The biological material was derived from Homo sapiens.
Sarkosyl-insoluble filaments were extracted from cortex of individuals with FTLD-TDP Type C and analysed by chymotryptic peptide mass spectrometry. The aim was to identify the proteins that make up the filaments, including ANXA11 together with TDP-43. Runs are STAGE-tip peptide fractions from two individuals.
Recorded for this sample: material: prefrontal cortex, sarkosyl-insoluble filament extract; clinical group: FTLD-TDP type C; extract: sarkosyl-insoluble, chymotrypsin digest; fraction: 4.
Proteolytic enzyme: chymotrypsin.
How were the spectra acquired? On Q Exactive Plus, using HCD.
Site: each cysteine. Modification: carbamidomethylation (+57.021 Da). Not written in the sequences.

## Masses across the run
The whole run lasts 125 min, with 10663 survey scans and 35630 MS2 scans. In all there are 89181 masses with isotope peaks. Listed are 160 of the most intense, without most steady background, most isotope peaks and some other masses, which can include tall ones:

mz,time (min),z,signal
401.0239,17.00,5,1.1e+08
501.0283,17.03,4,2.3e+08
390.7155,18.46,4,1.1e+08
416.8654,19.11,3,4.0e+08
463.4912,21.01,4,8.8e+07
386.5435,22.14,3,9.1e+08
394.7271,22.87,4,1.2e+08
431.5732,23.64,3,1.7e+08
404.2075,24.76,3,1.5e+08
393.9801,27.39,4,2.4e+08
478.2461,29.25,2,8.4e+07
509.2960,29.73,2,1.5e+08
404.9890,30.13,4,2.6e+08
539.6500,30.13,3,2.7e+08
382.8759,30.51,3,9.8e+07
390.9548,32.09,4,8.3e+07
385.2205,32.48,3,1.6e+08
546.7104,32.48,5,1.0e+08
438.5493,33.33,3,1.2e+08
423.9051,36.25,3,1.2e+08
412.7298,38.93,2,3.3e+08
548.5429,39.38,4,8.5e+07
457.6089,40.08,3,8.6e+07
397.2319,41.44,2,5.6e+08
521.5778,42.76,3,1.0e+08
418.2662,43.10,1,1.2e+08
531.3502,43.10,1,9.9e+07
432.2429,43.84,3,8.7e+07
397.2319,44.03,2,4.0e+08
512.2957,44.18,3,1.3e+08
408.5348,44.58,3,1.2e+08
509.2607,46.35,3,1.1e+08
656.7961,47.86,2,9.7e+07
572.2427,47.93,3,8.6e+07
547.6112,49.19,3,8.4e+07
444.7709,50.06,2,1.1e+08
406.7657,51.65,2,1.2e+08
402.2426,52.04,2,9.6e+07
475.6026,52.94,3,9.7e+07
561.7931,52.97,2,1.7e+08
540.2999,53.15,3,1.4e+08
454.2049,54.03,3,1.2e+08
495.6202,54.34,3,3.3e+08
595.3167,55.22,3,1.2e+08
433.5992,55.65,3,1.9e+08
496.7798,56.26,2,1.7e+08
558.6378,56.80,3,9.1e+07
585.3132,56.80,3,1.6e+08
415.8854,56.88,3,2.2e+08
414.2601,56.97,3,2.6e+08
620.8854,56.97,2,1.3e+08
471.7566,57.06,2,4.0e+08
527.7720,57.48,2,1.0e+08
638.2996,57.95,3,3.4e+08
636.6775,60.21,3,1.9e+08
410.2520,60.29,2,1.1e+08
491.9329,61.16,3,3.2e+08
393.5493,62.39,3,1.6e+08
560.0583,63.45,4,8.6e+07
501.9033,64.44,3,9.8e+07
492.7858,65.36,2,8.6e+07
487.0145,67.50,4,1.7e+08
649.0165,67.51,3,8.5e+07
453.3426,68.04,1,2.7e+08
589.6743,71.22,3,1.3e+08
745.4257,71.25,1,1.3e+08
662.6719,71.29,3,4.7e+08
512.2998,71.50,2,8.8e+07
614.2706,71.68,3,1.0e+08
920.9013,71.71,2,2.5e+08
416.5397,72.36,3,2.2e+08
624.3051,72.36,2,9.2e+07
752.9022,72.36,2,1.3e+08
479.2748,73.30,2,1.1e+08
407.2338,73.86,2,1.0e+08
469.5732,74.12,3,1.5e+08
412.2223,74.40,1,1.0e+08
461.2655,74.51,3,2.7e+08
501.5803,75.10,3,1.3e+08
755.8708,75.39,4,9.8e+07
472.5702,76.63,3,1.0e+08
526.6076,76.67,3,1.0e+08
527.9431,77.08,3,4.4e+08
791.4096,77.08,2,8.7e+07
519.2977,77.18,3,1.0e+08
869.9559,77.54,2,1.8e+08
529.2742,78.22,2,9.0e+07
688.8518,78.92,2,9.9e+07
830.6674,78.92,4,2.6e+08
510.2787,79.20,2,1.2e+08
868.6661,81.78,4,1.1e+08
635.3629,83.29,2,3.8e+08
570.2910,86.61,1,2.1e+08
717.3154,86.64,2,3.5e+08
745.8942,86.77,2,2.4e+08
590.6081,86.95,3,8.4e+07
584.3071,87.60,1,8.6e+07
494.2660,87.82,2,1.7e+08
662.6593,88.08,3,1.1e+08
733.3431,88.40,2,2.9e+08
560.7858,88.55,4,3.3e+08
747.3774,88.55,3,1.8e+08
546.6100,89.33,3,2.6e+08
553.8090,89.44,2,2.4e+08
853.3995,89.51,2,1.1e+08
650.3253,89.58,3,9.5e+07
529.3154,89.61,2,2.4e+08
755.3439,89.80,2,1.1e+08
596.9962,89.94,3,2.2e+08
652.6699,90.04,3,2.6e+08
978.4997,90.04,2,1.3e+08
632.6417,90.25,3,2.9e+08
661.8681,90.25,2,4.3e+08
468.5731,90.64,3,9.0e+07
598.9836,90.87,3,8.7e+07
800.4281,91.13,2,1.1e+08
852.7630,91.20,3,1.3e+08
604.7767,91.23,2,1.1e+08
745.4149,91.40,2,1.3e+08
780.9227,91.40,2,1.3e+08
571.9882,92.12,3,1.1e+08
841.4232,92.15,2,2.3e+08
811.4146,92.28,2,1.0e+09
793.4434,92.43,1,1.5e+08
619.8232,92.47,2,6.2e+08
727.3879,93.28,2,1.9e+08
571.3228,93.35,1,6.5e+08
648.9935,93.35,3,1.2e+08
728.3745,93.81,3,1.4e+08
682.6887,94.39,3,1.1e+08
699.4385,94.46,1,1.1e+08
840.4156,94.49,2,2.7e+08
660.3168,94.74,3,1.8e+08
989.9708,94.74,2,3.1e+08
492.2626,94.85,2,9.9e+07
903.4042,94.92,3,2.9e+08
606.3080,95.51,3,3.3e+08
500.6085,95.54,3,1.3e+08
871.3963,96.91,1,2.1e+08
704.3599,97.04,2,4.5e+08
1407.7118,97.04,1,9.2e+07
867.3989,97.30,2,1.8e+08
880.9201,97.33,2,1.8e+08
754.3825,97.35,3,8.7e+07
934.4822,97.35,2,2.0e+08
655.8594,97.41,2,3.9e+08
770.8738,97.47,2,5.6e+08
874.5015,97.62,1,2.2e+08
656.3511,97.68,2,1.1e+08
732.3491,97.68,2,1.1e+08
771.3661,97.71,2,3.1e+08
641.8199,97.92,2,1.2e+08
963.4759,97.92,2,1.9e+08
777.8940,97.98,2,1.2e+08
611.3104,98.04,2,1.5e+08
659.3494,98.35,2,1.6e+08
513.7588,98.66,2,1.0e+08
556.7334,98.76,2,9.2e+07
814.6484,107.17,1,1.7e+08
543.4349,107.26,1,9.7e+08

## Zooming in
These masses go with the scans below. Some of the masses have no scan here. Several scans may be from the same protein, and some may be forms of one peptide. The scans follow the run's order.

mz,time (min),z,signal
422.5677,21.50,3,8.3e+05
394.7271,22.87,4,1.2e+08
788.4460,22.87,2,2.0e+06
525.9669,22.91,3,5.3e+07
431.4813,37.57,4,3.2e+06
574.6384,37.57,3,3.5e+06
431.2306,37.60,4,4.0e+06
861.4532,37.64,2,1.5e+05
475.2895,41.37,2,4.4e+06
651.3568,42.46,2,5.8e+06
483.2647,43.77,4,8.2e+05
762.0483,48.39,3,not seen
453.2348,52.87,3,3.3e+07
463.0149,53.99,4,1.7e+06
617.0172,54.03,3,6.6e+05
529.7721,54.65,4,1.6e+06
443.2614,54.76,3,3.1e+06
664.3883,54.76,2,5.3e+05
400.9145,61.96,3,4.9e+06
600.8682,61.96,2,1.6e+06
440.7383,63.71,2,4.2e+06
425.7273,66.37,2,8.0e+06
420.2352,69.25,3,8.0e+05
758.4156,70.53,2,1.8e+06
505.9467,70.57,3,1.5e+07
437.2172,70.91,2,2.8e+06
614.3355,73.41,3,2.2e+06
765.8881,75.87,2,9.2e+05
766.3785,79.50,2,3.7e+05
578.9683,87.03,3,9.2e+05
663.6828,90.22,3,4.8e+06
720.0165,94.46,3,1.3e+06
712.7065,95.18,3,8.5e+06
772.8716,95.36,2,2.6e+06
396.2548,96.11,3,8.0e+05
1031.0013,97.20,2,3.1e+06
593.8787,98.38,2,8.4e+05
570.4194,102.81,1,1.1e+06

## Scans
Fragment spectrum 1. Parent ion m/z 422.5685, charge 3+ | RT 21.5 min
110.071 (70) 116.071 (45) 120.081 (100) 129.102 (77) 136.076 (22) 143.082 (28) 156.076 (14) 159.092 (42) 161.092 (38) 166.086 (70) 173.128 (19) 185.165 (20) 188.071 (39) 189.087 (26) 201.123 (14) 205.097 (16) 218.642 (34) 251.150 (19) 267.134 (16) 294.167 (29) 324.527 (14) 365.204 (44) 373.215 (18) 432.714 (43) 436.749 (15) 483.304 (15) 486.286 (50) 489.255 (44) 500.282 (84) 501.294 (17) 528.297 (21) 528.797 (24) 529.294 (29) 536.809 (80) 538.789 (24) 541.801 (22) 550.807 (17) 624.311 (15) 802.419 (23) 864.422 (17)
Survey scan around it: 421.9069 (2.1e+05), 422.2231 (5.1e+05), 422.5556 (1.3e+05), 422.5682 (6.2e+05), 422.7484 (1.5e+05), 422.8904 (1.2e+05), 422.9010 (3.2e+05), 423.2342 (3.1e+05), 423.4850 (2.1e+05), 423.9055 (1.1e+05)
Peak identities:
y1 166.086
y2 267.134
y7 802.419
b2 294.167
b3 365.204
b9²⁺ 500.282
b10²⁺ 550.807
b10-H2O²⁺ 541.801
H immonium 110.071
F immonium 120.081
Suggested sequence: RHAVGPRPQTF
Confidence: 99%
Source protein: Protein kinase C epsilon type (PRKCE, Q02156)

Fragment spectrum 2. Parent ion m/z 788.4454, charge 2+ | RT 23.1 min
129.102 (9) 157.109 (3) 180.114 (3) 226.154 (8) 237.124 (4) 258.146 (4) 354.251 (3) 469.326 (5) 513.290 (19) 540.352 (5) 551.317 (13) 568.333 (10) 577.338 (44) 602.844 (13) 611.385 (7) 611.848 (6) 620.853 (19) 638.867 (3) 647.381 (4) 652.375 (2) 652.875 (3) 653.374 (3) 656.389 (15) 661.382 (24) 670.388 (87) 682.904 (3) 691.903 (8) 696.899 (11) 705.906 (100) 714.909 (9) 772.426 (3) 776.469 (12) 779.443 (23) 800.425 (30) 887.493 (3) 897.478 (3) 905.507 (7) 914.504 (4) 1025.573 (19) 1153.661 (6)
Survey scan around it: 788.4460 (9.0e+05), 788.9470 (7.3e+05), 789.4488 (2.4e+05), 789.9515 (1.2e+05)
Peak identities:
y2 237.124
y5 551.317
y7 776.469
y8 905.507
b4 469.326
b7 800.425
b8 897.478
b9 1025.573
b9²⁺ 513.290
b10 1153.661
b10²⁺ 577.338
b11²⁺ 620.853
b12²⁺ 670.388
b13²⁺ 705.906
y8-H2O 887.493
b6-H2O 653.374
b10-H2O²⁺ 568.333
b11-H2O²⁺ 611.848
b12-H2O²⁺ 661.382
b13-H2O²⁺ 696.899
a7 772.426
prec-H2O²⁺ 779.443
int PK 226.154
int SVA 258.146
int PKK 354.251
int PKKSV 540.352
int PKKSVA 611.385
Suggested sequence: RLAKSDEPKKSVAF
Confidence: 99%
Source protein: Histone H1.0 (H1-0, P07305)

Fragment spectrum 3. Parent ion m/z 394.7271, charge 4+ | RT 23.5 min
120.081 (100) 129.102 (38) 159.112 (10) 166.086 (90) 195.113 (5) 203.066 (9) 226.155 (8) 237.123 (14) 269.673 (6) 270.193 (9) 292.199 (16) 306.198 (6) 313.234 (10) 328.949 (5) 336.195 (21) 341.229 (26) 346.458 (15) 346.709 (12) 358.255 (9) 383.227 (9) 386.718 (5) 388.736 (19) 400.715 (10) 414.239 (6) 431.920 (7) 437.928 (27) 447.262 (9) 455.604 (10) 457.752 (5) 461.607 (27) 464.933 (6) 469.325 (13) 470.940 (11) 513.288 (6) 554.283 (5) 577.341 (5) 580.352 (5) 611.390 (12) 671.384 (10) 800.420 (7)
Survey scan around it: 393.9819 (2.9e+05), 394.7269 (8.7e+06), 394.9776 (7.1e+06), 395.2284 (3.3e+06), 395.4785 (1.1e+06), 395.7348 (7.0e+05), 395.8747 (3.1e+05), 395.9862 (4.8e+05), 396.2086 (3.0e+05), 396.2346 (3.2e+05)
Same neutral mass as scan 2, in a different charge state and at about the same time. Recurring here: that scan's b4, b7, b9²⁺, b10²⁺ and y2.
Peak identities:
y1 166.086
y2 237.123
y3 336.195
y7²⁺ 388.736
y10²⁺ 554.283
b2 270.193
b3 341.229
b4 469.325
b6 671.384
b7 800.420
b7²⁺ 400.715
b9²⁺ 513.288
b10²⁺ 577.341
b11³⁺ 414.239
b12³⁺ 447.262
b13³⁺ 470.940
b5-H2O²⁺ 269.673
a3 313.234
int SD 203.066
int PK 226.155
int PKKSVA 611.390
F immonium 120.081
Suggested sequence: RLAKSDEPKKSVAF
Confidence: 99%
Source protein: Histone H1.0 (H1-0, P07305)

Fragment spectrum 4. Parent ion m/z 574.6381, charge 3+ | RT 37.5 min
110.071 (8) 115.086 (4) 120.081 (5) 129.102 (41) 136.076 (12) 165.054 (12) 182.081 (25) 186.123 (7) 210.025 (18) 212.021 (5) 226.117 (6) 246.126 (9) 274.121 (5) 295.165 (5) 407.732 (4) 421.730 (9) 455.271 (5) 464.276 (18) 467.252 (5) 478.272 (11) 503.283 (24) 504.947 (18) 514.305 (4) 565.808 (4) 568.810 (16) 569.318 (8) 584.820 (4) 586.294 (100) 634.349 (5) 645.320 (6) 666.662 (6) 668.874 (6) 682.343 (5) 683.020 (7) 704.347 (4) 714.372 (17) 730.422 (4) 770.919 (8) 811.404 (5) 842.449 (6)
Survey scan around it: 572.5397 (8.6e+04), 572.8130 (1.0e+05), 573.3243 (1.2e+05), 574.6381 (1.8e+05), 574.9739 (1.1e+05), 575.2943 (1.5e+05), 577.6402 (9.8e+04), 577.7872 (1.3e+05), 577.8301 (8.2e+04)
Peak identities:
y1 182.081
y2 295.165
y9²⁺ 568.810
b6 586.294
b8 811.404
b11²⁺ 584.820
b13²⁺ 714.372
b14²⁺ 770.919
int PQ 226.117
int CI-CO 246.126
int CI 274.121
Y immonium 136.076
Suggested sequence: GRLGSDPQKKTVCIY
Confidence: 90%
Source protein: Cytosolic non-specific dipeptidase (CNDP2, Q96KP4)

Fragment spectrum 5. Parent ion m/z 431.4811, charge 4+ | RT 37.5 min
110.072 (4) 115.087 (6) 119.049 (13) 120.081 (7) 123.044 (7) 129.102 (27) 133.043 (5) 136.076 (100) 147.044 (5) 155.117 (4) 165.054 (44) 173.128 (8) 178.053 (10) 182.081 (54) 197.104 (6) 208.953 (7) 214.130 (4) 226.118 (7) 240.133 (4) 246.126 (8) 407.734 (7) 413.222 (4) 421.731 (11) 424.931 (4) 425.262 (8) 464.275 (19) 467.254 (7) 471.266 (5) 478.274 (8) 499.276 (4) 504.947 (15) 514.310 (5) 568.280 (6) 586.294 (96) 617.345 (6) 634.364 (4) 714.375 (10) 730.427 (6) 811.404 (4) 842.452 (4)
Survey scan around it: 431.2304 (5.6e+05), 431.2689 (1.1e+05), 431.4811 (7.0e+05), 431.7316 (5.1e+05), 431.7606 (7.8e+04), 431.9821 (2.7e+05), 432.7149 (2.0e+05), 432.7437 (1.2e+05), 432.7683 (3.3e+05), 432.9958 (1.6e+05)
Peak identities:
y1 182.081
b2 214.130
b5 471.266
b6 586.294
b8 811.404
b12²⁺ 634.364
b13²⁺ 714.375
b2-NH3 197.104
b6-H2O 568.280
int PQ 226.118
C(cam) immonium 133.043
Y immonium 136.076
Suggested sequence: GRLGSDPQKKTVCIY selected as M+1
Confidence: 99%
Source protein: Cytosolic non-specific dipeptidase (CNDP2, Q96KP4)

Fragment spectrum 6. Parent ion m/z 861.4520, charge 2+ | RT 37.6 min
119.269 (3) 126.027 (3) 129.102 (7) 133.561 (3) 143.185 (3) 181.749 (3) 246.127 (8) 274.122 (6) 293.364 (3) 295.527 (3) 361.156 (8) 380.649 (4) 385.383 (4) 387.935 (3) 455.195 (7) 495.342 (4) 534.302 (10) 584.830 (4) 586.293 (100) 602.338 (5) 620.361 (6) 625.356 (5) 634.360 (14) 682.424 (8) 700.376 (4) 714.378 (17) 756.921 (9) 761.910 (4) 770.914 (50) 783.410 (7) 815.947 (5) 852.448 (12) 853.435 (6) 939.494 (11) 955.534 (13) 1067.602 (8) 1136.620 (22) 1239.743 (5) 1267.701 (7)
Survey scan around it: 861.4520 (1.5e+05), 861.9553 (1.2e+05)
The same neutral mass as scan 4, at another charge and at about the same time. Recurring here: that scan's b6, b11²⁺, b13²⁺ and b14²⁺.
Peak identities:
y3 455.195
y6 783.410
y9 1136.620
b6 586.293
b9 939.494
b10 1067.602
b10²⁺ 534.302
b11²⁺ 584.830
b12 1267.701
b12²⁺ 634.360
b13²⁺ 714.378
b14²⁺ 770.914
b12-H2O²⁺ 625.356
b14-H2O²⁺ 761.910
prec-H2O²⁺ 852.448
int CI-CO 246.127
int CI 274.122
int TVC 361.156
int PQKKTV 682.424
Suggested sequence: GRLGSDPQKKTVCIY
Confidence: 99%
Source protein: Cytosolic non-specific dipeptidase (CNDP2, Q96KP4)

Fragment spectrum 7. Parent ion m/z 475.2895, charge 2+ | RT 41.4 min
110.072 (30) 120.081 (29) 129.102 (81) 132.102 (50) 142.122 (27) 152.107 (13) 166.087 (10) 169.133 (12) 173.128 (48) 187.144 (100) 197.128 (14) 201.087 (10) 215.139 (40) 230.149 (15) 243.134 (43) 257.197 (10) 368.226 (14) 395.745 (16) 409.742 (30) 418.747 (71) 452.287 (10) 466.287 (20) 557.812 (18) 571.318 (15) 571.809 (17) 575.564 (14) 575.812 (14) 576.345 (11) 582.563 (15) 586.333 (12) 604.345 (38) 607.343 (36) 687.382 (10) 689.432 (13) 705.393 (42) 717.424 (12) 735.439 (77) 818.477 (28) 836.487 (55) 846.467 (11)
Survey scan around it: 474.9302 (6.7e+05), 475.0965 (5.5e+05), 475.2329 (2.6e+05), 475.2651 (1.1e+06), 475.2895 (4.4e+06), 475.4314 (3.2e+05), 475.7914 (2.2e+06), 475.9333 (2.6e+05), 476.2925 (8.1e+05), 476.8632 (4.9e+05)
Peak identities:
y1 132.102
y5 607.343
y6 735.439
y6²⁺ 368.226
y7 836.487
y7²⁺ 418.747
b2 215.139
b6 689.432
b7 818.477
b7²⁺ 409.742
y2-H2O 243.134
y6-H2O 717.424
b2-H2O 197.128
a2 187.144
prec-H2O²⁺ 466.287
int AE 201.087
int TK 230.149
int KK 257.197
F immonium 120.081
Suggested sequence: LTKKFAEL
Confidence: 99%
Source protein: Cytosolic non-specific dipeptidase (CNDP2, Q96KP4)

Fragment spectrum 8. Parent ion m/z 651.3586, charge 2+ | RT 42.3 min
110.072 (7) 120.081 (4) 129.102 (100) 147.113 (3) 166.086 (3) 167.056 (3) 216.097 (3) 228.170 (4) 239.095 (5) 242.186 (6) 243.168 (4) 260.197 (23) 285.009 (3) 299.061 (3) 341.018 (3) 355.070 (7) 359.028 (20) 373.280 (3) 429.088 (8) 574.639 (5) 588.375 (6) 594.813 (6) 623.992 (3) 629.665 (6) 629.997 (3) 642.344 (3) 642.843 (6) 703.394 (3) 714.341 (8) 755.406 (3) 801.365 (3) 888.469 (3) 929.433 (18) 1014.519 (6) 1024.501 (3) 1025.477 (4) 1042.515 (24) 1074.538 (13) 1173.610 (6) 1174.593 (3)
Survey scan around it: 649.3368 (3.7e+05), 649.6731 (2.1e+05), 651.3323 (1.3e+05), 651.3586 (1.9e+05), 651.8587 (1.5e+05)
Peak identities:
y2 260.197
y3 373.280
y5 588.375
y6 703.394
y8 888.469
y10 1074.538
y11 1173.610
b2 228.170
b7 714.341
b8 801.365
b9 929.433
b10 1042.515
y2-H2O 242.186
y2-NH3 243.168
b10-H2O 1024.501
a10 1014.519
prec-H2O²⁺ 642.344
prec-NH3²⁺ 642.843
Suggested sequence: KVGENADSQIKL
Confidence: 99%
Source protein: Histone H1.0 (H1-0, P07305)

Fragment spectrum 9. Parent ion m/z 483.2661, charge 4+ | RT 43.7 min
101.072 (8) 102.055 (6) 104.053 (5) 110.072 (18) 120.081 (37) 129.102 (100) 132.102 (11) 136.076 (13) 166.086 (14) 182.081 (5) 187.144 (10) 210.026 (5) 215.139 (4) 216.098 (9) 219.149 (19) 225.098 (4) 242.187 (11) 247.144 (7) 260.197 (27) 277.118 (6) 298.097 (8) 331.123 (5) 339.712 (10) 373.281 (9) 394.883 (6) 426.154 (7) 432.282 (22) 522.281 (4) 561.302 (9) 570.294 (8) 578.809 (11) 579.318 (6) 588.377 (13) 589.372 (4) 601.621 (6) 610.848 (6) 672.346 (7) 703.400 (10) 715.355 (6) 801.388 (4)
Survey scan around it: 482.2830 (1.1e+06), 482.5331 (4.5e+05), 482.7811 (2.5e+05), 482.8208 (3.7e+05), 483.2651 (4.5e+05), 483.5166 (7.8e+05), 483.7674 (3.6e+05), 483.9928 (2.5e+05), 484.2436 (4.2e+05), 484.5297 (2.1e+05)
Compared with scan 8, this peptide measures about 628.33 Da heavier. Shared peaks include that scan's y2, y3, y5 and y6.
Peak identities:
y1 132.102
y2 260.197
y3 373.281
y3²⁺ 187.144
y5 588.377
y6 703.400
b2 242.187
b10²⁺ 578.809
b13²⁺ 715.355
b10-NH3²⁺ 570.294
int DSQ 331.123
Q immonium 101.072
E immonium 102.055
H immonium 110.072
Y immonium 136.076
Suggested sequence: IKSHYKVGENADSQIKL
Confidence: 99%
Source protein: Histone H1.0 (H1-0, P07305)

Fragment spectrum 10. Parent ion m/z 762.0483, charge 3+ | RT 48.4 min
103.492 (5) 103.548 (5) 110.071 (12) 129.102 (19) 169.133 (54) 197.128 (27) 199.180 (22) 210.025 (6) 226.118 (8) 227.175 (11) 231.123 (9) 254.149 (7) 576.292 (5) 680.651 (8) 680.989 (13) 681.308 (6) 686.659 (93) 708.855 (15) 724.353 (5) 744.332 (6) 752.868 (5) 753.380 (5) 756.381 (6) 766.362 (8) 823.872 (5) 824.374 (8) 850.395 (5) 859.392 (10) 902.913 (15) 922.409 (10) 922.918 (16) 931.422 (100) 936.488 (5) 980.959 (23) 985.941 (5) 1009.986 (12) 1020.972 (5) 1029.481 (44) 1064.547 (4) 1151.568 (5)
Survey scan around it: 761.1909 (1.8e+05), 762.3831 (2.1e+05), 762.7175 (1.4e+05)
Peak identities:
y7 936.488
y8 1064.547
y9 1151.568
y9²⁺ 576.292
y12²⁺ 708.855
y13²⁺ 766.362
y14²⁺ 823.872
y15²⁺ 859.392
y16²⁺ 902.913
y17²⁺ 931.422
y18²⁺ 980.959
y19²⁺ 1029.481
y19³⁺ 686.659
y20³⁺ 724.353
b2 227.175
y15-H2O²⁺ 850.395
y17-H2O²⁺ 922.409
y17-NH3²⁺ 922.918
y19-NH3²⁺ 1020.972
a2 199.180
prec-NH3³⁺ 756.381
int PV-CO 169.133
int PV 197.128
int PVG 254.149
H immonium 110.071
y14²⁺ 13C 824.374
Suggested sequence: LLPVGSADDGAHSQNEKLNRY
Confidence: 99%
Source protein: Cytosolic non-specific dipeptidase (CNDP2, Q96KP4)

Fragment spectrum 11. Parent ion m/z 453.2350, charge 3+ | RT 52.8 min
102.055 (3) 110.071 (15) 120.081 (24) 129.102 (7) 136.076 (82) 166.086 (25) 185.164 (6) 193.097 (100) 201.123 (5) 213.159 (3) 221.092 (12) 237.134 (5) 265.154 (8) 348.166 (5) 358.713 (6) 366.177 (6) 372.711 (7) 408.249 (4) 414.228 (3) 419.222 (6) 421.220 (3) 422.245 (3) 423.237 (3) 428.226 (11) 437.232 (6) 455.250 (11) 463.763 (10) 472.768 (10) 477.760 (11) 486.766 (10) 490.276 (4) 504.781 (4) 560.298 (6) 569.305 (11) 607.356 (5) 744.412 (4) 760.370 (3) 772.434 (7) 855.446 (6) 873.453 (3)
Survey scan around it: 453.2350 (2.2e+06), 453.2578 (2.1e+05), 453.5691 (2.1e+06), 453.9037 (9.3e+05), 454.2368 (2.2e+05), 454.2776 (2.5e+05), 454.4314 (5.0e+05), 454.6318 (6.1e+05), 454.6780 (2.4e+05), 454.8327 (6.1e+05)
Peak identities:
y1 166.086
y2 265.154
b2 237.134
b8 873.453
b8²⁺ 437.232
b8-H2O 855.446
b8-H2O²⁺ 428.226
int VI-CO 185.164
int YG-CO 193.097
int VI 213.159
int YG 221.092
H immonium 110.071
F immonium 120.081
Y immonium 136.076
Suggested sequence: VHYGGVIFYGVF
Confidence: 75%
Source protein: Vesicular glutamate transporter 1 (SLC17A7, Q9P2U7), if the peptide is right

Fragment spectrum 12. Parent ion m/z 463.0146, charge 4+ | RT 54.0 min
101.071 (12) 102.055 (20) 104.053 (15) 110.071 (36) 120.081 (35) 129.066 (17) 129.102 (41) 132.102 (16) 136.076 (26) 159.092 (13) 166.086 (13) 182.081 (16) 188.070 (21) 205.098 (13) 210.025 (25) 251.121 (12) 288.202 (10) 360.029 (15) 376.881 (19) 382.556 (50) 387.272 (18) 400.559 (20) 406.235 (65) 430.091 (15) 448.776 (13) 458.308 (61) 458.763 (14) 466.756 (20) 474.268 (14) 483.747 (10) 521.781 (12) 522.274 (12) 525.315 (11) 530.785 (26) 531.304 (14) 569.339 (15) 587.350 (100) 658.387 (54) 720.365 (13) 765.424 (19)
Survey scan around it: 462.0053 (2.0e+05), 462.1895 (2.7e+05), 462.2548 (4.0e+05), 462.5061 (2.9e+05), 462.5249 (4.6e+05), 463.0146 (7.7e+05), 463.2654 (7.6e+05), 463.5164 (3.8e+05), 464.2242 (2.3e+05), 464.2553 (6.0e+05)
Peak identities:
y1 132.102
y2 288.202
y3 387.272
y4 458.308
y5 587.350
y6 658.387
y5-H2O 569.339
b8-H2O²⁺ 466.756
b9-H2O²⁺ 530.785
a1 102.055
prec-NH3⁴⁺ 458.763
Q immonium 101.071
H immonium 110.071
Suggested sequence: EQHTVRAKQIAEAVRL
Confidence: 90%
Source protein: Mitofusin-2 (MFN2, O95140)

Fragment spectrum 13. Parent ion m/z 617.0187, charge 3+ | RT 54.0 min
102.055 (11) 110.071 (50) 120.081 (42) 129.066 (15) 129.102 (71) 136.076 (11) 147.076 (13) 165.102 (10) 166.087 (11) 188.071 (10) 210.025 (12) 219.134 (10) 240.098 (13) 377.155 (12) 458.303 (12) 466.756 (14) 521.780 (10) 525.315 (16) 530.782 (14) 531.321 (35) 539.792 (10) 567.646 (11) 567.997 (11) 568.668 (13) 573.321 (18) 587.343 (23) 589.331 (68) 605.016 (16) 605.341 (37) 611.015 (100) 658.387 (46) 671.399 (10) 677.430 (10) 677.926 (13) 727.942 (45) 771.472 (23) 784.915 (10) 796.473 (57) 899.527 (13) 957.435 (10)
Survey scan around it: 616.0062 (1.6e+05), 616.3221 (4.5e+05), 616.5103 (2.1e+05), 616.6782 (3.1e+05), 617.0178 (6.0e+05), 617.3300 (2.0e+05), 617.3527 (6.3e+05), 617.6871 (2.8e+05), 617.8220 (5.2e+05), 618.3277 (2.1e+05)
The same neutral mass as scan 12, at another charge and at about the same time. The peaks in common include scan 12's y4, y5 and y6.
Peak identities:
y4 458.303
y5 587.343
y6 658.387
y7 771.472
y8 899.527
y12²⁺ 677.430
y13²⁺ 727.942
y14²⁺ 796.473
y14³⁺ 531.321
b9²⁺ 539.792
b2-H2O 240.098
b3-H2O 377.155
b8-H2O²⁺ 466.756
b9-H2O²⁺ 530.782
a1 102.055
prec-H2O³⁺ 611.015
H immonium 110.071
y12²⁺ 13C 677.926
Suggested sequence: EQHTVRAKQIAEAVRL
Confidence: 99%
Source protein: Mitofusin-2 (MFN2, O95140)

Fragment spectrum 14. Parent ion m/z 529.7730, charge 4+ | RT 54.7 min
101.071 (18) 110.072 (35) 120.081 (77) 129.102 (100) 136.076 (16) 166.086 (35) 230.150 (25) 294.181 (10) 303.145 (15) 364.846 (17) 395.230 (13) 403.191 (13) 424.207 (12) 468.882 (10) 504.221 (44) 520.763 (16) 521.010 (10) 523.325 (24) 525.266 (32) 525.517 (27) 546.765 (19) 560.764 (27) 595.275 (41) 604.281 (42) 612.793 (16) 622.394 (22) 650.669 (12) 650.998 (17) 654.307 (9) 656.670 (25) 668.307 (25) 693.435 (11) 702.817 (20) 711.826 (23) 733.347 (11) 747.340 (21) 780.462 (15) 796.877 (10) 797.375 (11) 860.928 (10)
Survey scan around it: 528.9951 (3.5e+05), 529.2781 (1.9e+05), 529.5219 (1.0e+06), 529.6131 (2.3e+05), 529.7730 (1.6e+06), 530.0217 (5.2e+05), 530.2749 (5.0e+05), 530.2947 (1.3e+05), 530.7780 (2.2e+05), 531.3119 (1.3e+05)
Peak identities:
y1 166.086
y2 294.181
y3 395.230
y4 523.325
y5 622.394
y6 693.435
y7 780.462
b6²⁺ 424.207
b7²⁺ 504.221
b8²⁺ 560.764
b9²⁺ 604.281
b9³⁺ 403.191
b10²⁺ 668.307
b11²⁺ 711.826
b12²⁺ 747.340
b13²⁺ 796.877
b14²⁺ 860.928
b16³⁺ 650.669
b9-H2O²⁺ 595.275
b11-H2O²⁺ 702.817
prec-NH3⁴⁺ 525.266
int KT 230.150
Q immonium 101.071
F immonium 120.081
prec-NH3⁴⁺ 13C 525.517
b16³⁺ 13C 650.998
b13²⁺ 13C 797.375
Suggested sequence: ERRFEECISQSAVKTKF selected as M+1
Confidence: 99%
Source protein: Mitofusin-2 (MFN2, O95140)

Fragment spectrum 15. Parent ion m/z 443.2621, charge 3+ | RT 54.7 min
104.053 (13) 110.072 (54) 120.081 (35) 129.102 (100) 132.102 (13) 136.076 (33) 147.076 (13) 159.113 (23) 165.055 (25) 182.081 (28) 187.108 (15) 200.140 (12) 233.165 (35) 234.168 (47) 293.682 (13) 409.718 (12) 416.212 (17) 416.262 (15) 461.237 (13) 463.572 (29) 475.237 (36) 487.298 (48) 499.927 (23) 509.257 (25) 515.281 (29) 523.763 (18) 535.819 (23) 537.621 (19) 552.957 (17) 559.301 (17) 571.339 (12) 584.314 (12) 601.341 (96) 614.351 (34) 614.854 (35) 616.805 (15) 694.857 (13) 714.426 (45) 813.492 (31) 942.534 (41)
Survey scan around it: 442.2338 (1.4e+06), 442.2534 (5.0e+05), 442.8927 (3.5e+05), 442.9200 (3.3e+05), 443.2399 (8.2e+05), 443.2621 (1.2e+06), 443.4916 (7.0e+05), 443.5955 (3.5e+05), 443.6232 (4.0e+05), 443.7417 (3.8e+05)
Peak identities:
y1 147.076
y3 416.262
y4 487.298
y5 601.341
y6 714.426
y7 813.492
y8 942.534
y9²⁺ 535.819
y10²⁺ 571.339
y11²⁺ 614.854
b2 187.108
b5 515.281
b6 614.351
y5-NH3 584.314
a2 159.113
int AK 200.140
int SAKE 416.212
Suggested sequence: VSAKEVLNARIQ
Confidence: 99%
Source protein: Mitofusin-2 (MFN2, O95140)

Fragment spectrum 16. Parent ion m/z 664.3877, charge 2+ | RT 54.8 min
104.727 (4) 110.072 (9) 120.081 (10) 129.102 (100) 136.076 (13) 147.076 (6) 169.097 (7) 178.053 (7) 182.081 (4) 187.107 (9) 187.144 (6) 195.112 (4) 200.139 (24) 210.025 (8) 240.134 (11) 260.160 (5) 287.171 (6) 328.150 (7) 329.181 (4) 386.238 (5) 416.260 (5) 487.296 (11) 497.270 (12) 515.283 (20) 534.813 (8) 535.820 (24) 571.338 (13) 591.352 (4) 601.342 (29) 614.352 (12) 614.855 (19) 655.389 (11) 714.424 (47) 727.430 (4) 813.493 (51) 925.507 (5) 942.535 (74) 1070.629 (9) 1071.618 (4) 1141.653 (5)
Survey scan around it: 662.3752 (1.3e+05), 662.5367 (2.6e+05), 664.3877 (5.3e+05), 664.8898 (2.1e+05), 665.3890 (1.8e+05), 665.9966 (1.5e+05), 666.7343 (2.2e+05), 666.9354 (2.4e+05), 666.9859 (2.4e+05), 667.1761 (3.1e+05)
Same neutral mass as scan 15, at another charge and at about the same time. Recurring here: scan 15's y4, y5, y6, y7, y8, y9²⁺, y10²⁺ and y11²⁺.
Peak identities:
y1 147.076
y2 260.160
y3 416.260
y4 487.296
y5 601.342
y6 714.424
y7 813.493
y8 942.535
y9 1070.629
y9²⁺ 535.820
y10 1141.653
y10²⁺ 571.338
y11²⁺ 614.855
b2 187.107
b4 386.238
b5 515.283
b6 614.352
b7 727.430
b10²⁺ 534.813
b11²⁺ 591.352
y8-NH3 925.507
b2-H2O 169.097
b3-H2O 240.134
b5-H2O 497.270
prec-H2O²⁺ 655.389
int AK 200.139
int SAK 287.171
int AKE 329.181
Suggested sequence: VSAKEVLNARIQ
Confidence: 99%
Source protein: Mitofusin-2 (MFN2, O95140)

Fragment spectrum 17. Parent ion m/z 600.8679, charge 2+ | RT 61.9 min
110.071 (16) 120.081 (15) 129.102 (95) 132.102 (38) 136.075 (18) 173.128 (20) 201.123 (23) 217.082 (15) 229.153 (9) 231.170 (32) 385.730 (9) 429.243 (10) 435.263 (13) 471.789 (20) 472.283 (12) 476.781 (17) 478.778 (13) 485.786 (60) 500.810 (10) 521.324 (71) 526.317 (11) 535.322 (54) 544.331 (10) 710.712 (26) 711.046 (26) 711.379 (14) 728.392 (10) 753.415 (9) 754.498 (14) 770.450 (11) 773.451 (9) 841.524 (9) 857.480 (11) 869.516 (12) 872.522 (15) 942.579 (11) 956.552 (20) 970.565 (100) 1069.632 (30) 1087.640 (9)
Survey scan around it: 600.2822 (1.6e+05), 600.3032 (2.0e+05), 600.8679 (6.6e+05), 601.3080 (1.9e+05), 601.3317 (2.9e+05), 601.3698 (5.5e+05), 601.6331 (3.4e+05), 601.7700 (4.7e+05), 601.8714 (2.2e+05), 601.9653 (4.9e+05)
Peak identities:
y1 132.102
y2 231.170
y7 773.451
y8 872.522
y9²⁺ 500.810
y10 1087.640
y10²⁺ 544.331
b2 201.123
b7 754.498
b8 841.524
b9 970.565
b9²⁺ 485.786
b10 1069.632
b10²⁺ 535.322
b9-H2O²⁺ 476.781
b10-H2O²⁺ 526.317
a2 173.128
int SE 217.082
Suggested sequence: LSKVRGISEVL
Confidence: 99%
Source protein: Mitofusin-2 (MFN2, O95140)

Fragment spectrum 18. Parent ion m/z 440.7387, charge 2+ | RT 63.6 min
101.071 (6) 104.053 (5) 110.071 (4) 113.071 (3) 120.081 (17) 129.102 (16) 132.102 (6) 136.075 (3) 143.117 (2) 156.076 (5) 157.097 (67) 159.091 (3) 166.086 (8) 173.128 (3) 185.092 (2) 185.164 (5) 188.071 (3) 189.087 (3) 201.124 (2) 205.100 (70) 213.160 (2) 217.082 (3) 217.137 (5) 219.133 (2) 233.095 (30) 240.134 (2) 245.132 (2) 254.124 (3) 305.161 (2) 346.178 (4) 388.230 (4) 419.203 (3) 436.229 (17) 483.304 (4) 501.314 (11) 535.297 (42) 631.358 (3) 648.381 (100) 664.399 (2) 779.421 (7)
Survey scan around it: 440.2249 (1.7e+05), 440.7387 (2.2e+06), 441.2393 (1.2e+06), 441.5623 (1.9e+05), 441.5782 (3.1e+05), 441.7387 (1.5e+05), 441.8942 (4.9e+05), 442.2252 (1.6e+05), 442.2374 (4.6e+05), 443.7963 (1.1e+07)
Peak identities:
y1 166.086
y3 436.229
y4 535.297
y5 648.381
y6 779.421
b2 233.095
b3 346.178
y2-NH3 305.161
y3-NH3 419.203
y5-NH3 631.358
a2 205.100
int LV-CO 185.164
int LV 213.160
int ML-CO 217.137
int ML 245.132
int LVNR 483.304
M immonium 104.053
F immonium 120.081
Suggested sequence: TMLVNRF
Confidence: 99%
Source protein: Mitofusin-2 (MFN2, O95140)

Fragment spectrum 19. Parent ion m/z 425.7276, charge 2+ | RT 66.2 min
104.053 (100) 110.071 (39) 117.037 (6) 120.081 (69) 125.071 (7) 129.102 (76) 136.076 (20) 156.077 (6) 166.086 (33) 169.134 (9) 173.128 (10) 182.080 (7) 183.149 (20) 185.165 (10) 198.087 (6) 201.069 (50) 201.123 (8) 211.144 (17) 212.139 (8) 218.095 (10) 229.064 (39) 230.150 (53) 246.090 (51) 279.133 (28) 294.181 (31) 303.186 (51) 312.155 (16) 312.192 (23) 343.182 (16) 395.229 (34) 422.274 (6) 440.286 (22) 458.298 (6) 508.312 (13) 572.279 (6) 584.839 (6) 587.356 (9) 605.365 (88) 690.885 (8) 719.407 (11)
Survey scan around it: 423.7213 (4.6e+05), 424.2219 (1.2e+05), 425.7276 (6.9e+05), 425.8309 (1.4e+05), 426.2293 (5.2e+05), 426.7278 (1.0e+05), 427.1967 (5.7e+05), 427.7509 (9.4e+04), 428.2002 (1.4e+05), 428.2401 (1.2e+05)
Peak identities:
y1 166.086
y2 294.181
y3 395.229
y4 508.312
y5 605.365
y5²⁺ 303.186
y6 719.407
b2 246.090
y5-H2O 587.356
b2-NH3 229.064
a2 218.095
int PL-CO 183.149
int PL 211.144
int TK-H2O 212.139
int TK 230.150
int PLT 312.192
int PLTK 440.286
M immonium 104.053
F immonium 120.081
Suggested sequence: MNPLTKF
Confidence: 99%
Source protein: Vesicular glutamate transporter 1 (SLC17A7, Q9P2U7)

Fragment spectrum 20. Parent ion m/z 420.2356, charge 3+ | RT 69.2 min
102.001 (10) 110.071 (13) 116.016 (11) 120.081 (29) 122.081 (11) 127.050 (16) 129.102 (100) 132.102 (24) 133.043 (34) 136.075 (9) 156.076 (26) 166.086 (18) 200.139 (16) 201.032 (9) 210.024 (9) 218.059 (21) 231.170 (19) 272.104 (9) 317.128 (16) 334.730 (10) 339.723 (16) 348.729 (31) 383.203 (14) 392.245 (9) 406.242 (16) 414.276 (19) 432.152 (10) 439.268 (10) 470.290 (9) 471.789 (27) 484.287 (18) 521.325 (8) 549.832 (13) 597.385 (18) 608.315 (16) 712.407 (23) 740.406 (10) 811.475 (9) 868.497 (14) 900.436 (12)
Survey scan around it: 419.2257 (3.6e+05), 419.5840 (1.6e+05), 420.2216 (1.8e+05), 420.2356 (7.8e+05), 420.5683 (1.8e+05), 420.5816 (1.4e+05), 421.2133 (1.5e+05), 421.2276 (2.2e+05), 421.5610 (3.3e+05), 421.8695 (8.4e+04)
Peak identities:
y1 132.102
y2 231.170
y8²⁺ 414.276
y9²⁺ 471.789
y10²⁺ 521.325
y11²⁺ 549.832
b2 218.059
b3 317.128
b4 432.152
b9 900.436
a1 133.043
Suggested sequence: CGVDARGIAKVL
Confidence: 99%
Source protein: Protein kinase C epsilon type (PRKCE, Q02156)

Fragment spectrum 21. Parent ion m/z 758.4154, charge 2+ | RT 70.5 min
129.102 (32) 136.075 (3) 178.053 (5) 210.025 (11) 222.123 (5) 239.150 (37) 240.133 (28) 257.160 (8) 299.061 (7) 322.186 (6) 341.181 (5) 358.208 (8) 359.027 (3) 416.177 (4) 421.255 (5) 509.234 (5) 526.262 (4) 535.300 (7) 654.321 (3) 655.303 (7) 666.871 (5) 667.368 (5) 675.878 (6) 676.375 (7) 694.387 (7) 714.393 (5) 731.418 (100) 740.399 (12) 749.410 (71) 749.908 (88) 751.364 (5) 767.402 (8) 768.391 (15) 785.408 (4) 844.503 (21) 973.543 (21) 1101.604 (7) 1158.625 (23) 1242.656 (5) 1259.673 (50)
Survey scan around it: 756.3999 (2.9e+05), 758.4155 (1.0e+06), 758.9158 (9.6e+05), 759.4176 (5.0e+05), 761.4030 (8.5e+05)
Peak identities:
y2 322.186
y3 421.255
y4 535.300
y6 731.418
y7 844.503
y8 973.543
y9 1101.604
y10 1158.625
y11 1259.673
y12²⁺ 694.387
b2 257.160
b3 358.208
b7 785.408
b12²⁺ 675.878
y6-NH3 714.393
y11-NH3 1242.656
b2-H2O 239.150
b2-NH3 240.133
b3-NH3 341.181
b5-NH3 526.262
b6-H2O 654.321
b6-NH3 655.303
b7-H2O 767.402
b7-NH3 768.391
b12-H2O²⁺ 666.871
b12-NH3²⁺ 667.368
prec-H2O²⁺ 749.410
prec-NH3²⁺ 749.908
int TGQE 416.177
b12²⁺ 13C 676.375
Suggested sequence: QKTGQEIPVNVRF
Confidence: 99%
Source protein: Cytosolic non-specific dipeptidase (CNDP2, Q96KP4)

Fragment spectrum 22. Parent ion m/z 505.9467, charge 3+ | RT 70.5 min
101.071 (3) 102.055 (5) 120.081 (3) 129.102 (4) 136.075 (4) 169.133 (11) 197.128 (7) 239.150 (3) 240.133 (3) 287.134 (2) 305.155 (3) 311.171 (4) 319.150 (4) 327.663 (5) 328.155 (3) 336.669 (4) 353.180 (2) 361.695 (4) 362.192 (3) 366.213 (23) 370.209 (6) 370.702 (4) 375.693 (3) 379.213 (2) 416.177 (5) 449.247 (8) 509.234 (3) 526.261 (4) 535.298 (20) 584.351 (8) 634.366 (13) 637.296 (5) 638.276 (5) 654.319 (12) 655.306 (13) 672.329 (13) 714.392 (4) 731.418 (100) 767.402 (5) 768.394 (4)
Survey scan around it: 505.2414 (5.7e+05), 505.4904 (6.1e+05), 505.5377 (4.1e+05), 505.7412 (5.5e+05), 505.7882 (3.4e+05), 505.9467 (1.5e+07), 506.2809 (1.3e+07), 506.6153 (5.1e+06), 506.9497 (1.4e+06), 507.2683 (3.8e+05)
Peak identities:
y4 535.298
y5 634.366
y6 731.418
y6²⁺ 366.213
b6 672.329
b6²⁺ 336.669
y6-NH3 714.392
b2-H2O 239.150
b2-NH3 240.133
b5-NH3 526.261
b6-H2O 654.319
b6-NH3 655.306
b6-H2O²⁺ 327.663
b6-NH3²⁺ 328.155
b7-H2O 767.402
b7-NH3 768.394
a1 101.071
int PV-CO 169.133
int PV 197.128
int TGQ 287.134
int PVN 311.171
int TGQE 416.177
E immonium 102.055
Suggested sequence: QKTGQEIPVNVRF
Confidence: 90%
Source protein: Cytosolic non-specific dipeptidase (CNDP2, Q96KP4)

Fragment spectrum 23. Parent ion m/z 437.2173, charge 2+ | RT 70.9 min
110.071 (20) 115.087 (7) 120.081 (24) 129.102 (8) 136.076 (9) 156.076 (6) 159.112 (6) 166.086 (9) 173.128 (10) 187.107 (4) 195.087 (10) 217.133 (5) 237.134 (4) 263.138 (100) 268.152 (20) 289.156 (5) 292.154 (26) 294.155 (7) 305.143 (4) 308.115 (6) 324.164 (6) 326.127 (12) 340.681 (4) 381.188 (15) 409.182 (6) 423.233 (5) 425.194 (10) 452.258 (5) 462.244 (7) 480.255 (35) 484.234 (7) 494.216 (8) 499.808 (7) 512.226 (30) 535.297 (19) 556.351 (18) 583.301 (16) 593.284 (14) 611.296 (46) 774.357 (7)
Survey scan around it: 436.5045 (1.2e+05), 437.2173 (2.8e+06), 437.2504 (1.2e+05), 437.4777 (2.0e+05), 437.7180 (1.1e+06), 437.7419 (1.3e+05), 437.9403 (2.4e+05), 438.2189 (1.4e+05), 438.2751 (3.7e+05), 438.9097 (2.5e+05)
Peak identities:
y1 166.086
y2 263.138
y7 774.357
b2 187.107
b4 423.233
b5 480.255
b6 611.296
b5-H2O 462.244
b6-H2O 593.284
a2 159.112
a5 452.258
a6 583.301
int HG 195.087
int VH 237.134
int VHG 294.155
int SVH 324.164
int HGM 326.127
int SVHG 381.188
int VHGM 425.194
H immonium 110.071
F immonium 120.081
Suggested sequence: VSVHGMPF
Confidence: 98%
Source protein: RNA-binding protein 12 (RBM12, Q9NTZ6)

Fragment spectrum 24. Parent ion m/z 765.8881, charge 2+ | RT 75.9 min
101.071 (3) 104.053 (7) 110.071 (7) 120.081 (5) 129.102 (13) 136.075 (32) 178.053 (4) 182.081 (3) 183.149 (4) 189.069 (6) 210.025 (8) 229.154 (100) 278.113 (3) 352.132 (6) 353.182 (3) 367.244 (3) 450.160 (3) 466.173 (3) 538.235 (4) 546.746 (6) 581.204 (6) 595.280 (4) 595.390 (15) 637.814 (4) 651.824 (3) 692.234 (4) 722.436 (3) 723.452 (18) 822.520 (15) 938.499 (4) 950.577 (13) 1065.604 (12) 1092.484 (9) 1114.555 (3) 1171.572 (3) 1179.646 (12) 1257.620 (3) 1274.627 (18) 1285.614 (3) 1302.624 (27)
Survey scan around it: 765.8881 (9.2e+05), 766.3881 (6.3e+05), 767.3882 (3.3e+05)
Peak identities:
y2 229.154
y5 595.390
y6 723.452
y7 822.520
y8 950.577
y9 1065.604
y10 1179.646
b2 189.069
b3 352.132
b4 466.173
b5 581.204
b9 1092.484
b9²⁺ 546.746
b10²⁺ 595.280
b11 1302.624
b11²⁺ 651.824
b6-NH3 692.234
b9-NH3²⁺ 538.235
b11-NH3 1285.614
a11 1274.627
int YN 278.113
int RPI 367.244
int GYND 450.160
Q immonium 101.071
M immonium 104.053
Y immonium 136.075
Suggested sequence: MGYNDQVQRPIPL
Confidence: 99%
Source protein: Mitofusin-2 (MFN2, O95140)

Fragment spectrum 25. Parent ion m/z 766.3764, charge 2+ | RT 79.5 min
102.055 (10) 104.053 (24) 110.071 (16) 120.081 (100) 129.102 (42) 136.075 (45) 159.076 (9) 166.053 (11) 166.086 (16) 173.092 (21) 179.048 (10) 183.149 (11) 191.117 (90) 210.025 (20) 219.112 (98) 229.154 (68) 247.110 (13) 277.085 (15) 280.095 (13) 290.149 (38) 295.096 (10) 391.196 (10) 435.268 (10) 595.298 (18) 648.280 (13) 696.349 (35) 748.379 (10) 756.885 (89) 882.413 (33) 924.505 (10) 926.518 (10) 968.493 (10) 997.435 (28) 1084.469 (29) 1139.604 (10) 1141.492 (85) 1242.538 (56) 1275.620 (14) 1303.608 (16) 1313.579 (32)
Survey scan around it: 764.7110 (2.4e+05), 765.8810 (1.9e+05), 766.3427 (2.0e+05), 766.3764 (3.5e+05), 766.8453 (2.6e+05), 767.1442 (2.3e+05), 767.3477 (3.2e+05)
Peak identities: nothing assigned
Suggested sequence: unassigned

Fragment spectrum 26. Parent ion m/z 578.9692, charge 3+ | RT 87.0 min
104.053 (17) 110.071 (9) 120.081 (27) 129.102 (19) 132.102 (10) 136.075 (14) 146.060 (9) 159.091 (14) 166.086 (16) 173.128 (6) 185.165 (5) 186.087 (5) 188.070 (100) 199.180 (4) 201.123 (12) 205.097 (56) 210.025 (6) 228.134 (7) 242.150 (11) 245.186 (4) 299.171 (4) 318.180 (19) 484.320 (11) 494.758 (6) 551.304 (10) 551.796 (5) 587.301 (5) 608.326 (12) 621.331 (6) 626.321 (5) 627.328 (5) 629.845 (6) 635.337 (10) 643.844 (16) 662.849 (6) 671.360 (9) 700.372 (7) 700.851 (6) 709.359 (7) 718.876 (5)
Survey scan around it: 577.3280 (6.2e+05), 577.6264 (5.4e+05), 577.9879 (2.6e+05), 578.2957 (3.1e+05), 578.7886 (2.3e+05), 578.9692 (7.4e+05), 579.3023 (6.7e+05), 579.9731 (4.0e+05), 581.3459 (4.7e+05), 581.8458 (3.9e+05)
Peak identities:
y1 205.097
y2 318.180
b10²⁺ 494.758
b11²⁺ 551.304
b12²⁺ 608.326
b13²⁺ 643.844
b14²⁺ 709.359
b13-NH3²⁺ 635.337
b14-NH3²⁺ 700.851
int INA 299.171
M immonium 104.053
W immonium 159.091
Suggested sequence: GRTSNGKSTVINAMLW
Confidence: 90%
Source protein: Mitofusin-2 (MFN2, O95140)

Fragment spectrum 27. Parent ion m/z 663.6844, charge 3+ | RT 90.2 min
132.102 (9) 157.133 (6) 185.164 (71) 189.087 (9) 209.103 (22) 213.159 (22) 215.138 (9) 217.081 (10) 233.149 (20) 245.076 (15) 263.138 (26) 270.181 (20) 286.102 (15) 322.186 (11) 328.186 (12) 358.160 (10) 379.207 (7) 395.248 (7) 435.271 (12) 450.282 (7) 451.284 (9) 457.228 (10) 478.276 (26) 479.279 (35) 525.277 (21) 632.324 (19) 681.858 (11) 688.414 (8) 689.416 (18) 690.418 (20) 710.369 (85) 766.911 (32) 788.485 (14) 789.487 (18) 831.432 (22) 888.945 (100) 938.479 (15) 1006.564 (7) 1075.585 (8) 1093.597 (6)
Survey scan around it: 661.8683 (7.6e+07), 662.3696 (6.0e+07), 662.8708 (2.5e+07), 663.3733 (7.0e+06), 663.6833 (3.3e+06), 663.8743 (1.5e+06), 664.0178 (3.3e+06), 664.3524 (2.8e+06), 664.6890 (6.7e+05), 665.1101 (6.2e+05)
Peak identities:
y3 435.271
y9²⁺ 525.277
y11²⁺ 632.324
y12²⁺ 681.858
y13²⁺ 710.369
y14²⁺ 766.911
y15²⁺ 831.432
y16²⁺ 888.945
y17²⁺ 938.479
b2 213.159
b3 328.186
b4 457.228
a2 185.164
int DE-CO 217.081
int DE 245.076
int LGV 270.181
int DEL 358.160
Suggested sequence: LVDELGVVDRSQAGDRIF
Confidence: 99%
Source protein: Mitofusin-2 (MFN2, O95140)

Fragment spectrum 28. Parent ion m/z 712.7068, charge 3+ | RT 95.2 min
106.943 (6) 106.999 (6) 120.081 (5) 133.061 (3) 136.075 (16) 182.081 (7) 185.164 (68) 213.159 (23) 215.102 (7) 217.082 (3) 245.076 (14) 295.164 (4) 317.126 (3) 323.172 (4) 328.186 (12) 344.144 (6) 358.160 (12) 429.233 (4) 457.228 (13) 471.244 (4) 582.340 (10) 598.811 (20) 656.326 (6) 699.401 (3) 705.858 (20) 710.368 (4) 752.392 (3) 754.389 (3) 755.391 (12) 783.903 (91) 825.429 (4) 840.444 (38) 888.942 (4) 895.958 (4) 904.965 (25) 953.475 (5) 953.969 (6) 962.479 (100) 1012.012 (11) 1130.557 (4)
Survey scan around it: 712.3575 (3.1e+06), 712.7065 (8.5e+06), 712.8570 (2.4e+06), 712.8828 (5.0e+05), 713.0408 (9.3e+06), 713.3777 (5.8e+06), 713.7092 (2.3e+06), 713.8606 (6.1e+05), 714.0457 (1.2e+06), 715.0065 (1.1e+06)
Relative to scan 27, the neutral mass is about 147.07 Da heavier. Shared peaks include scan 27's b2, b3 and b4. Moved by the same mass, divided by the ion's charge: that scan's y3 to 582.340 (y4 here), y9²⁺ to 598.811 (y10²⁺ here), y11²⁺ to 705.858 (y12²⁺ here), y12²⁺ to 755.391 (y13²⁺ here), y13²⁺ to 783.903 (y14²⁺ here).
Peak identities:
y4 582.340
y6 754.389
y7 825.429
y8 953.475
y10²⁺ 598.811
y11²⁺ 656.326
y12²⁺ 705.858
y13²⁺ 755.391
y14²⁺ 783.903
y15²⁺ 840.444
y16²⁺ 904.965
y17²⁺ 962.479
y18²⁺ 1012.012
b2 213.159
b3 328.186
b4 457.228
y16-H2O²⁺ 895.958
y17-NH3²⁺ 953.969
a2 185.164
a4 429.233
int VD 215.102
int DE-CO 217.082
int DE 245.076
int VDE 344.144
int DEL 358.160
F immonium 120.081
Suggested sequence: LVDELGVVDRSQAGDRIFF
Confidence: 99%
Source protein: Mitofusin-2 (MFN2, O95140)

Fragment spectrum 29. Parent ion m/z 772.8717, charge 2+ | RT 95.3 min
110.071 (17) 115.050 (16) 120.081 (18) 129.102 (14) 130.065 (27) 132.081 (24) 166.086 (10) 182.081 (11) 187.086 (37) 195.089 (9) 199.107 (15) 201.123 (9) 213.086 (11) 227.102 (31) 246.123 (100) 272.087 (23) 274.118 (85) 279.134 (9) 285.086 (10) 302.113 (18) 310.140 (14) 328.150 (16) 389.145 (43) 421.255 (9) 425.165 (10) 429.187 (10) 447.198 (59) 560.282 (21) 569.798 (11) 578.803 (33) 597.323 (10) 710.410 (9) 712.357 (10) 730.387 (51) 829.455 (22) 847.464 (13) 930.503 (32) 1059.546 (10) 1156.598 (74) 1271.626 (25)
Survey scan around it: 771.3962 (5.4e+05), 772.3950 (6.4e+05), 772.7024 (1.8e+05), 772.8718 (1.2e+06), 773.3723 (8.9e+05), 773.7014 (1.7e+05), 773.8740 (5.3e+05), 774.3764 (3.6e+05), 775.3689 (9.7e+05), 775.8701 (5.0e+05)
Peak identities:
y1 166.086
y3 310.140
y4 447.198
y5 560.282
y7 730.387
y8 829.455
y9 930.503
y10 1059.546
y11 1156.598
y11²⁺ 578.803
y12 1271.626
b2 274.118
b3 389.145
y4-H2O 429.187
y11-H2O²⁺ 569.798
a2 246.123
int HG 195.089
int PE-CO 199.107
int TV 201.123
int DP 213.086
int PE 227.102
int WD 302.113
int PET 328.150
int GLIH 421.255
int PETVGL 597.323
H immonium 110.071
F immonium 120.081
Suggested sequence: SWDPETVGLIHGSF
Confidence: 99%
Source protein: Vesicular glutamate transporter 1 (SLC17A7, Q9P2U7)

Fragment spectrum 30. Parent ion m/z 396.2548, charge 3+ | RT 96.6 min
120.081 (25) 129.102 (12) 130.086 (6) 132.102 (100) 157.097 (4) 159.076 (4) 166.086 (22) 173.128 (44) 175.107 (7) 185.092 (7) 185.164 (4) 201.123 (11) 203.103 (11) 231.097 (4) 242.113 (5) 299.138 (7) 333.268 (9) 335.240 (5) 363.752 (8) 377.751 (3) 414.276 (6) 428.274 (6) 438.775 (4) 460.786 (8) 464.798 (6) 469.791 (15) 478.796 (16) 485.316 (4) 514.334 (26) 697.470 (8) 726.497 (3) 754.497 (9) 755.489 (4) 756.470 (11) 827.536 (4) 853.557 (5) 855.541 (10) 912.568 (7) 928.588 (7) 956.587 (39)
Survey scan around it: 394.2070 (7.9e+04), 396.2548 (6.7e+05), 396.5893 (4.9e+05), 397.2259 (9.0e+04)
Peak identities:
y1 132.102
b2 201.123
b4 485.316
b6 697.470
b9 956.587
b9²⁺ 478.796
b9-H2O²⁺ 469.791
a2 173.128
a9 928.588
int GV-CO 129.102
int GV 157.097
int TG 159.076
int TT-CO 175.107
int TT-H2O 185.092
int TT 203.103
Suggested sequence: SIKRLVTTGVL
Confidence: 98%
Source protein: Histone H1.0 (H1-0, P07305)

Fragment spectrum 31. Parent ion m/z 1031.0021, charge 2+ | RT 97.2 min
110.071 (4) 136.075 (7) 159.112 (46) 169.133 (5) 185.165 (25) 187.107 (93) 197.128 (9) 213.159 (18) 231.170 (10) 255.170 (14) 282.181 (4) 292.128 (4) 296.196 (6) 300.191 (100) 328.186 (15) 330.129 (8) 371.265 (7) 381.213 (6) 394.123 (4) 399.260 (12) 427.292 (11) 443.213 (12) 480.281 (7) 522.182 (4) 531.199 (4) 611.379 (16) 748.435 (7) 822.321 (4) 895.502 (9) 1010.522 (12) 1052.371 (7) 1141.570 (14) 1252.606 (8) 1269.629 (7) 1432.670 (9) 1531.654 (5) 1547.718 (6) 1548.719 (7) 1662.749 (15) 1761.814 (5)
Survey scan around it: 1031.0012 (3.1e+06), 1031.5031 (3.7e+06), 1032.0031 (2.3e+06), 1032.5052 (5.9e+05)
Peak identities:
y2 231.170
y4 427.292
y6 611.379
y7 748.435
y8 895.502
y9 1010.522
y10 1141.570
y11 1269.629
y13 1547.718
y14 1662.749
y15 1761.814
b2 187.107
b3 300.191
b4 399.260
y2-H2O 213.159
y11-NH3 1252.606
b3-H2O 282.181
a2 159.112
a4 371.265
int PV-CO 169.133
int PV 197.128
int YQ 292.128
int PVV 296.196
int LVD 328.186
int VDD 330.129
int PSPV 381.213
int DDY 394.123
int LVDD 443.213
int PSPVV 480.281
int DDYQ 522.182
int MDFH 531.199
H immonium 110.071
Y immonium 136.075
y13 13C 1548.719
Suggested sequence: SVLVDDYQMDFHPSPVVL
Confidence: 99%
Source protein: Mitofusin-2 (MFN2, O95140)

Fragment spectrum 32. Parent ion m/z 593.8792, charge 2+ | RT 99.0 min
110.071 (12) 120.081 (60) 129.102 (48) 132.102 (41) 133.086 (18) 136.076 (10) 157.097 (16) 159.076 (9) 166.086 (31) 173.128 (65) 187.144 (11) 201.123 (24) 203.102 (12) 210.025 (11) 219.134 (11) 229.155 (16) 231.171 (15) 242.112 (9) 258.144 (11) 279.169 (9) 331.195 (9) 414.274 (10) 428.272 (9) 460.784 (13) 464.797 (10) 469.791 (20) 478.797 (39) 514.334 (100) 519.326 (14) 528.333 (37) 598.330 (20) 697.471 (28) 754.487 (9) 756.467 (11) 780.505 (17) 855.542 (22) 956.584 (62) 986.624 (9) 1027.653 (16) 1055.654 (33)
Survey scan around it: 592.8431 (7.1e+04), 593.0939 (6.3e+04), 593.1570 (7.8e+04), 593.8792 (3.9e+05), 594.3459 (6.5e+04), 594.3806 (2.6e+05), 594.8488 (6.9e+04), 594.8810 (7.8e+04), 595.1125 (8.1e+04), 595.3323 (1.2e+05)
Same neutral mass as scan 30, at another charge, but 2 min later. Shared peaks include that scan's b2, b6, b9, b9²⁺ and y1.
Peak identities:
y1 132.102
y2 231.171
y9 986.624
b2 201.123
b6 697.471
b9 956.584
b9²⁺ 478.797
b10 1055.654
b10²⁺ 528.333
b7-H2O 780.505
b9-H2O²⁺ 469.791
b10-H2O²⁺ 519.326
a2 173.128
int GV-CO 129.102
int GV 157.097
int TG 159.076
int TT 203.102
int TGV 258.144
Suggested sequence: SIKRLVTTGVL
Confidence: 80%
Other contenders: SIKRLVTGTVL (10%)
These differ by one swap of neighbours.
Source protein: Histone H1.0 (H1-0, P07305), if the peptide is right

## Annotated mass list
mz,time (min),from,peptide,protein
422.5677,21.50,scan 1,RHAVGPRPQTF,PRKCE
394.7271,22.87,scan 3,RLAKSDEPKKSVAF,H1-0
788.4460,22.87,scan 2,RLAKSDEPKKSVAF,H1-0
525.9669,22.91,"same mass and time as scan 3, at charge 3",RLAKSDEPKKSVAF,H1-0
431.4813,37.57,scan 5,GRLGSDPQKKTVCIY selected as M+1,CNDP2
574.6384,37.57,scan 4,GRLGSDPQKKTVCIY,CNDP2
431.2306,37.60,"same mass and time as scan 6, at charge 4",GRLGSDPQKKTVCIY,CNDP2
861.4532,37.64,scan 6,GRLGSDPQKKTVCIY,CNDP2
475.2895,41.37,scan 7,LTKKFAEL,CNDP2
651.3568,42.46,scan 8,KVGENADSQIKL,H1-0
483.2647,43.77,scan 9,IKSHYKVGENADSQIKL,H1-0
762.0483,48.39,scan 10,LLPVGSADDGAHSQNEKLNRY,CNDP2
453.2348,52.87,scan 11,VHYGGVIFYGVF (uncertain),"SLC17A7, if the peptide is right"
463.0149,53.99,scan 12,EQHTVRAKQIAEAVRL,MFN2
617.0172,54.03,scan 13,EQHTVRAKQIAEAVRL,MFN2
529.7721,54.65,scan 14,ERRFEECISQSAVKTKF selected as M+1,MFN2
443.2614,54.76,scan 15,VSAKEVLNARIQ,MFN2
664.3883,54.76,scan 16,VSAKEVLNARIQ,MFN2
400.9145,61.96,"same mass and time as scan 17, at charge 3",LSKVRGISEVL,MFN2
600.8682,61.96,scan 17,LSKVRGISEVL,MFN2
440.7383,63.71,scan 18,TMLVNRF,MFN2
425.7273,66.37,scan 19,MNPLTKF,SLC17A7
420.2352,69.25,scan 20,CGVDARGIAKVL,PRKCE
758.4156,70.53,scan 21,QKTGQEIPVNVRF,CNDP2
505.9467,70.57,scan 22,QKTGQEIPVNVRF,CNDP2
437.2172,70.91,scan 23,VSVHGMPF,RBM12
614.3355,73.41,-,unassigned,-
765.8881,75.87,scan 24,MGYNDQVQRPIPL,MFN2
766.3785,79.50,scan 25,unassigned,-
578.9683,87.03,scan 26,GRTSNGKSTVINAMLW,MFN2
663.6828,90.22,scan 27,LVDELGVVDRSQAGDRIF,MFN2
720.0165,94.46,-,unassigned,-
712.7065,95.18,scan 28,LVDELGVVDRSQAGDRIFF,MFN2
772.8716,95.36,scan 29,SWDPETVGLIHGSF,SLC17A7
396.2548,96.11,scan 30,SIKRLVTTGVL,H1-0
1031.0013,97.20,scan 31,SVLVDDYQMDFHPSPVVL,MFN2
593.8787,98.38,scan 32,SIKRLVTTGVL (uncertain),"H1-0, if the peptide is right"
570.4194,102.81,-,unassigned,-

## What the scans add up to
- Scans 1 and 20: 2 peptides of Protein kinase C epsilon type (PRKCE, Q02156). These scans cover residues 26-36 and 292-303 of its 737 residues.
- Scans 2, 3, 8, 9 and 30: 4 peptides of Histone H1.0 (H1-0, P07305). These scans cover residues 54-81 and 94-107 of its 194 residues. Scan 32 may belong here too.
- Scans 4, 5, 6, 7, 10, 21 and 22: 4 peptides of Cytosolic non-specific dipeptidase (CNDP2, Q96KP4). These scans cover residues 83-97, 148-160, 361-368 and 434-454 of its 475 residues.
- Scans 12, 13, 14, 15, 16, 17, 18, 24, 26, 27, 28 and 31: 10 peptides of Mitofusin-2 (MFN2, O95140). These scans cover residues 82-92, 103-118, 285-315, 342-374, 442-459, 550-556 and 567-579 of its 757 residues.
- Scans 19 and 29: 2 peptides of Vesicular glutamate transporter 1 (SLC17A7, Q9P2U7). These scans cover residues 110-123 and 285-291 of its 560 residues. Scan 11 may belong here too.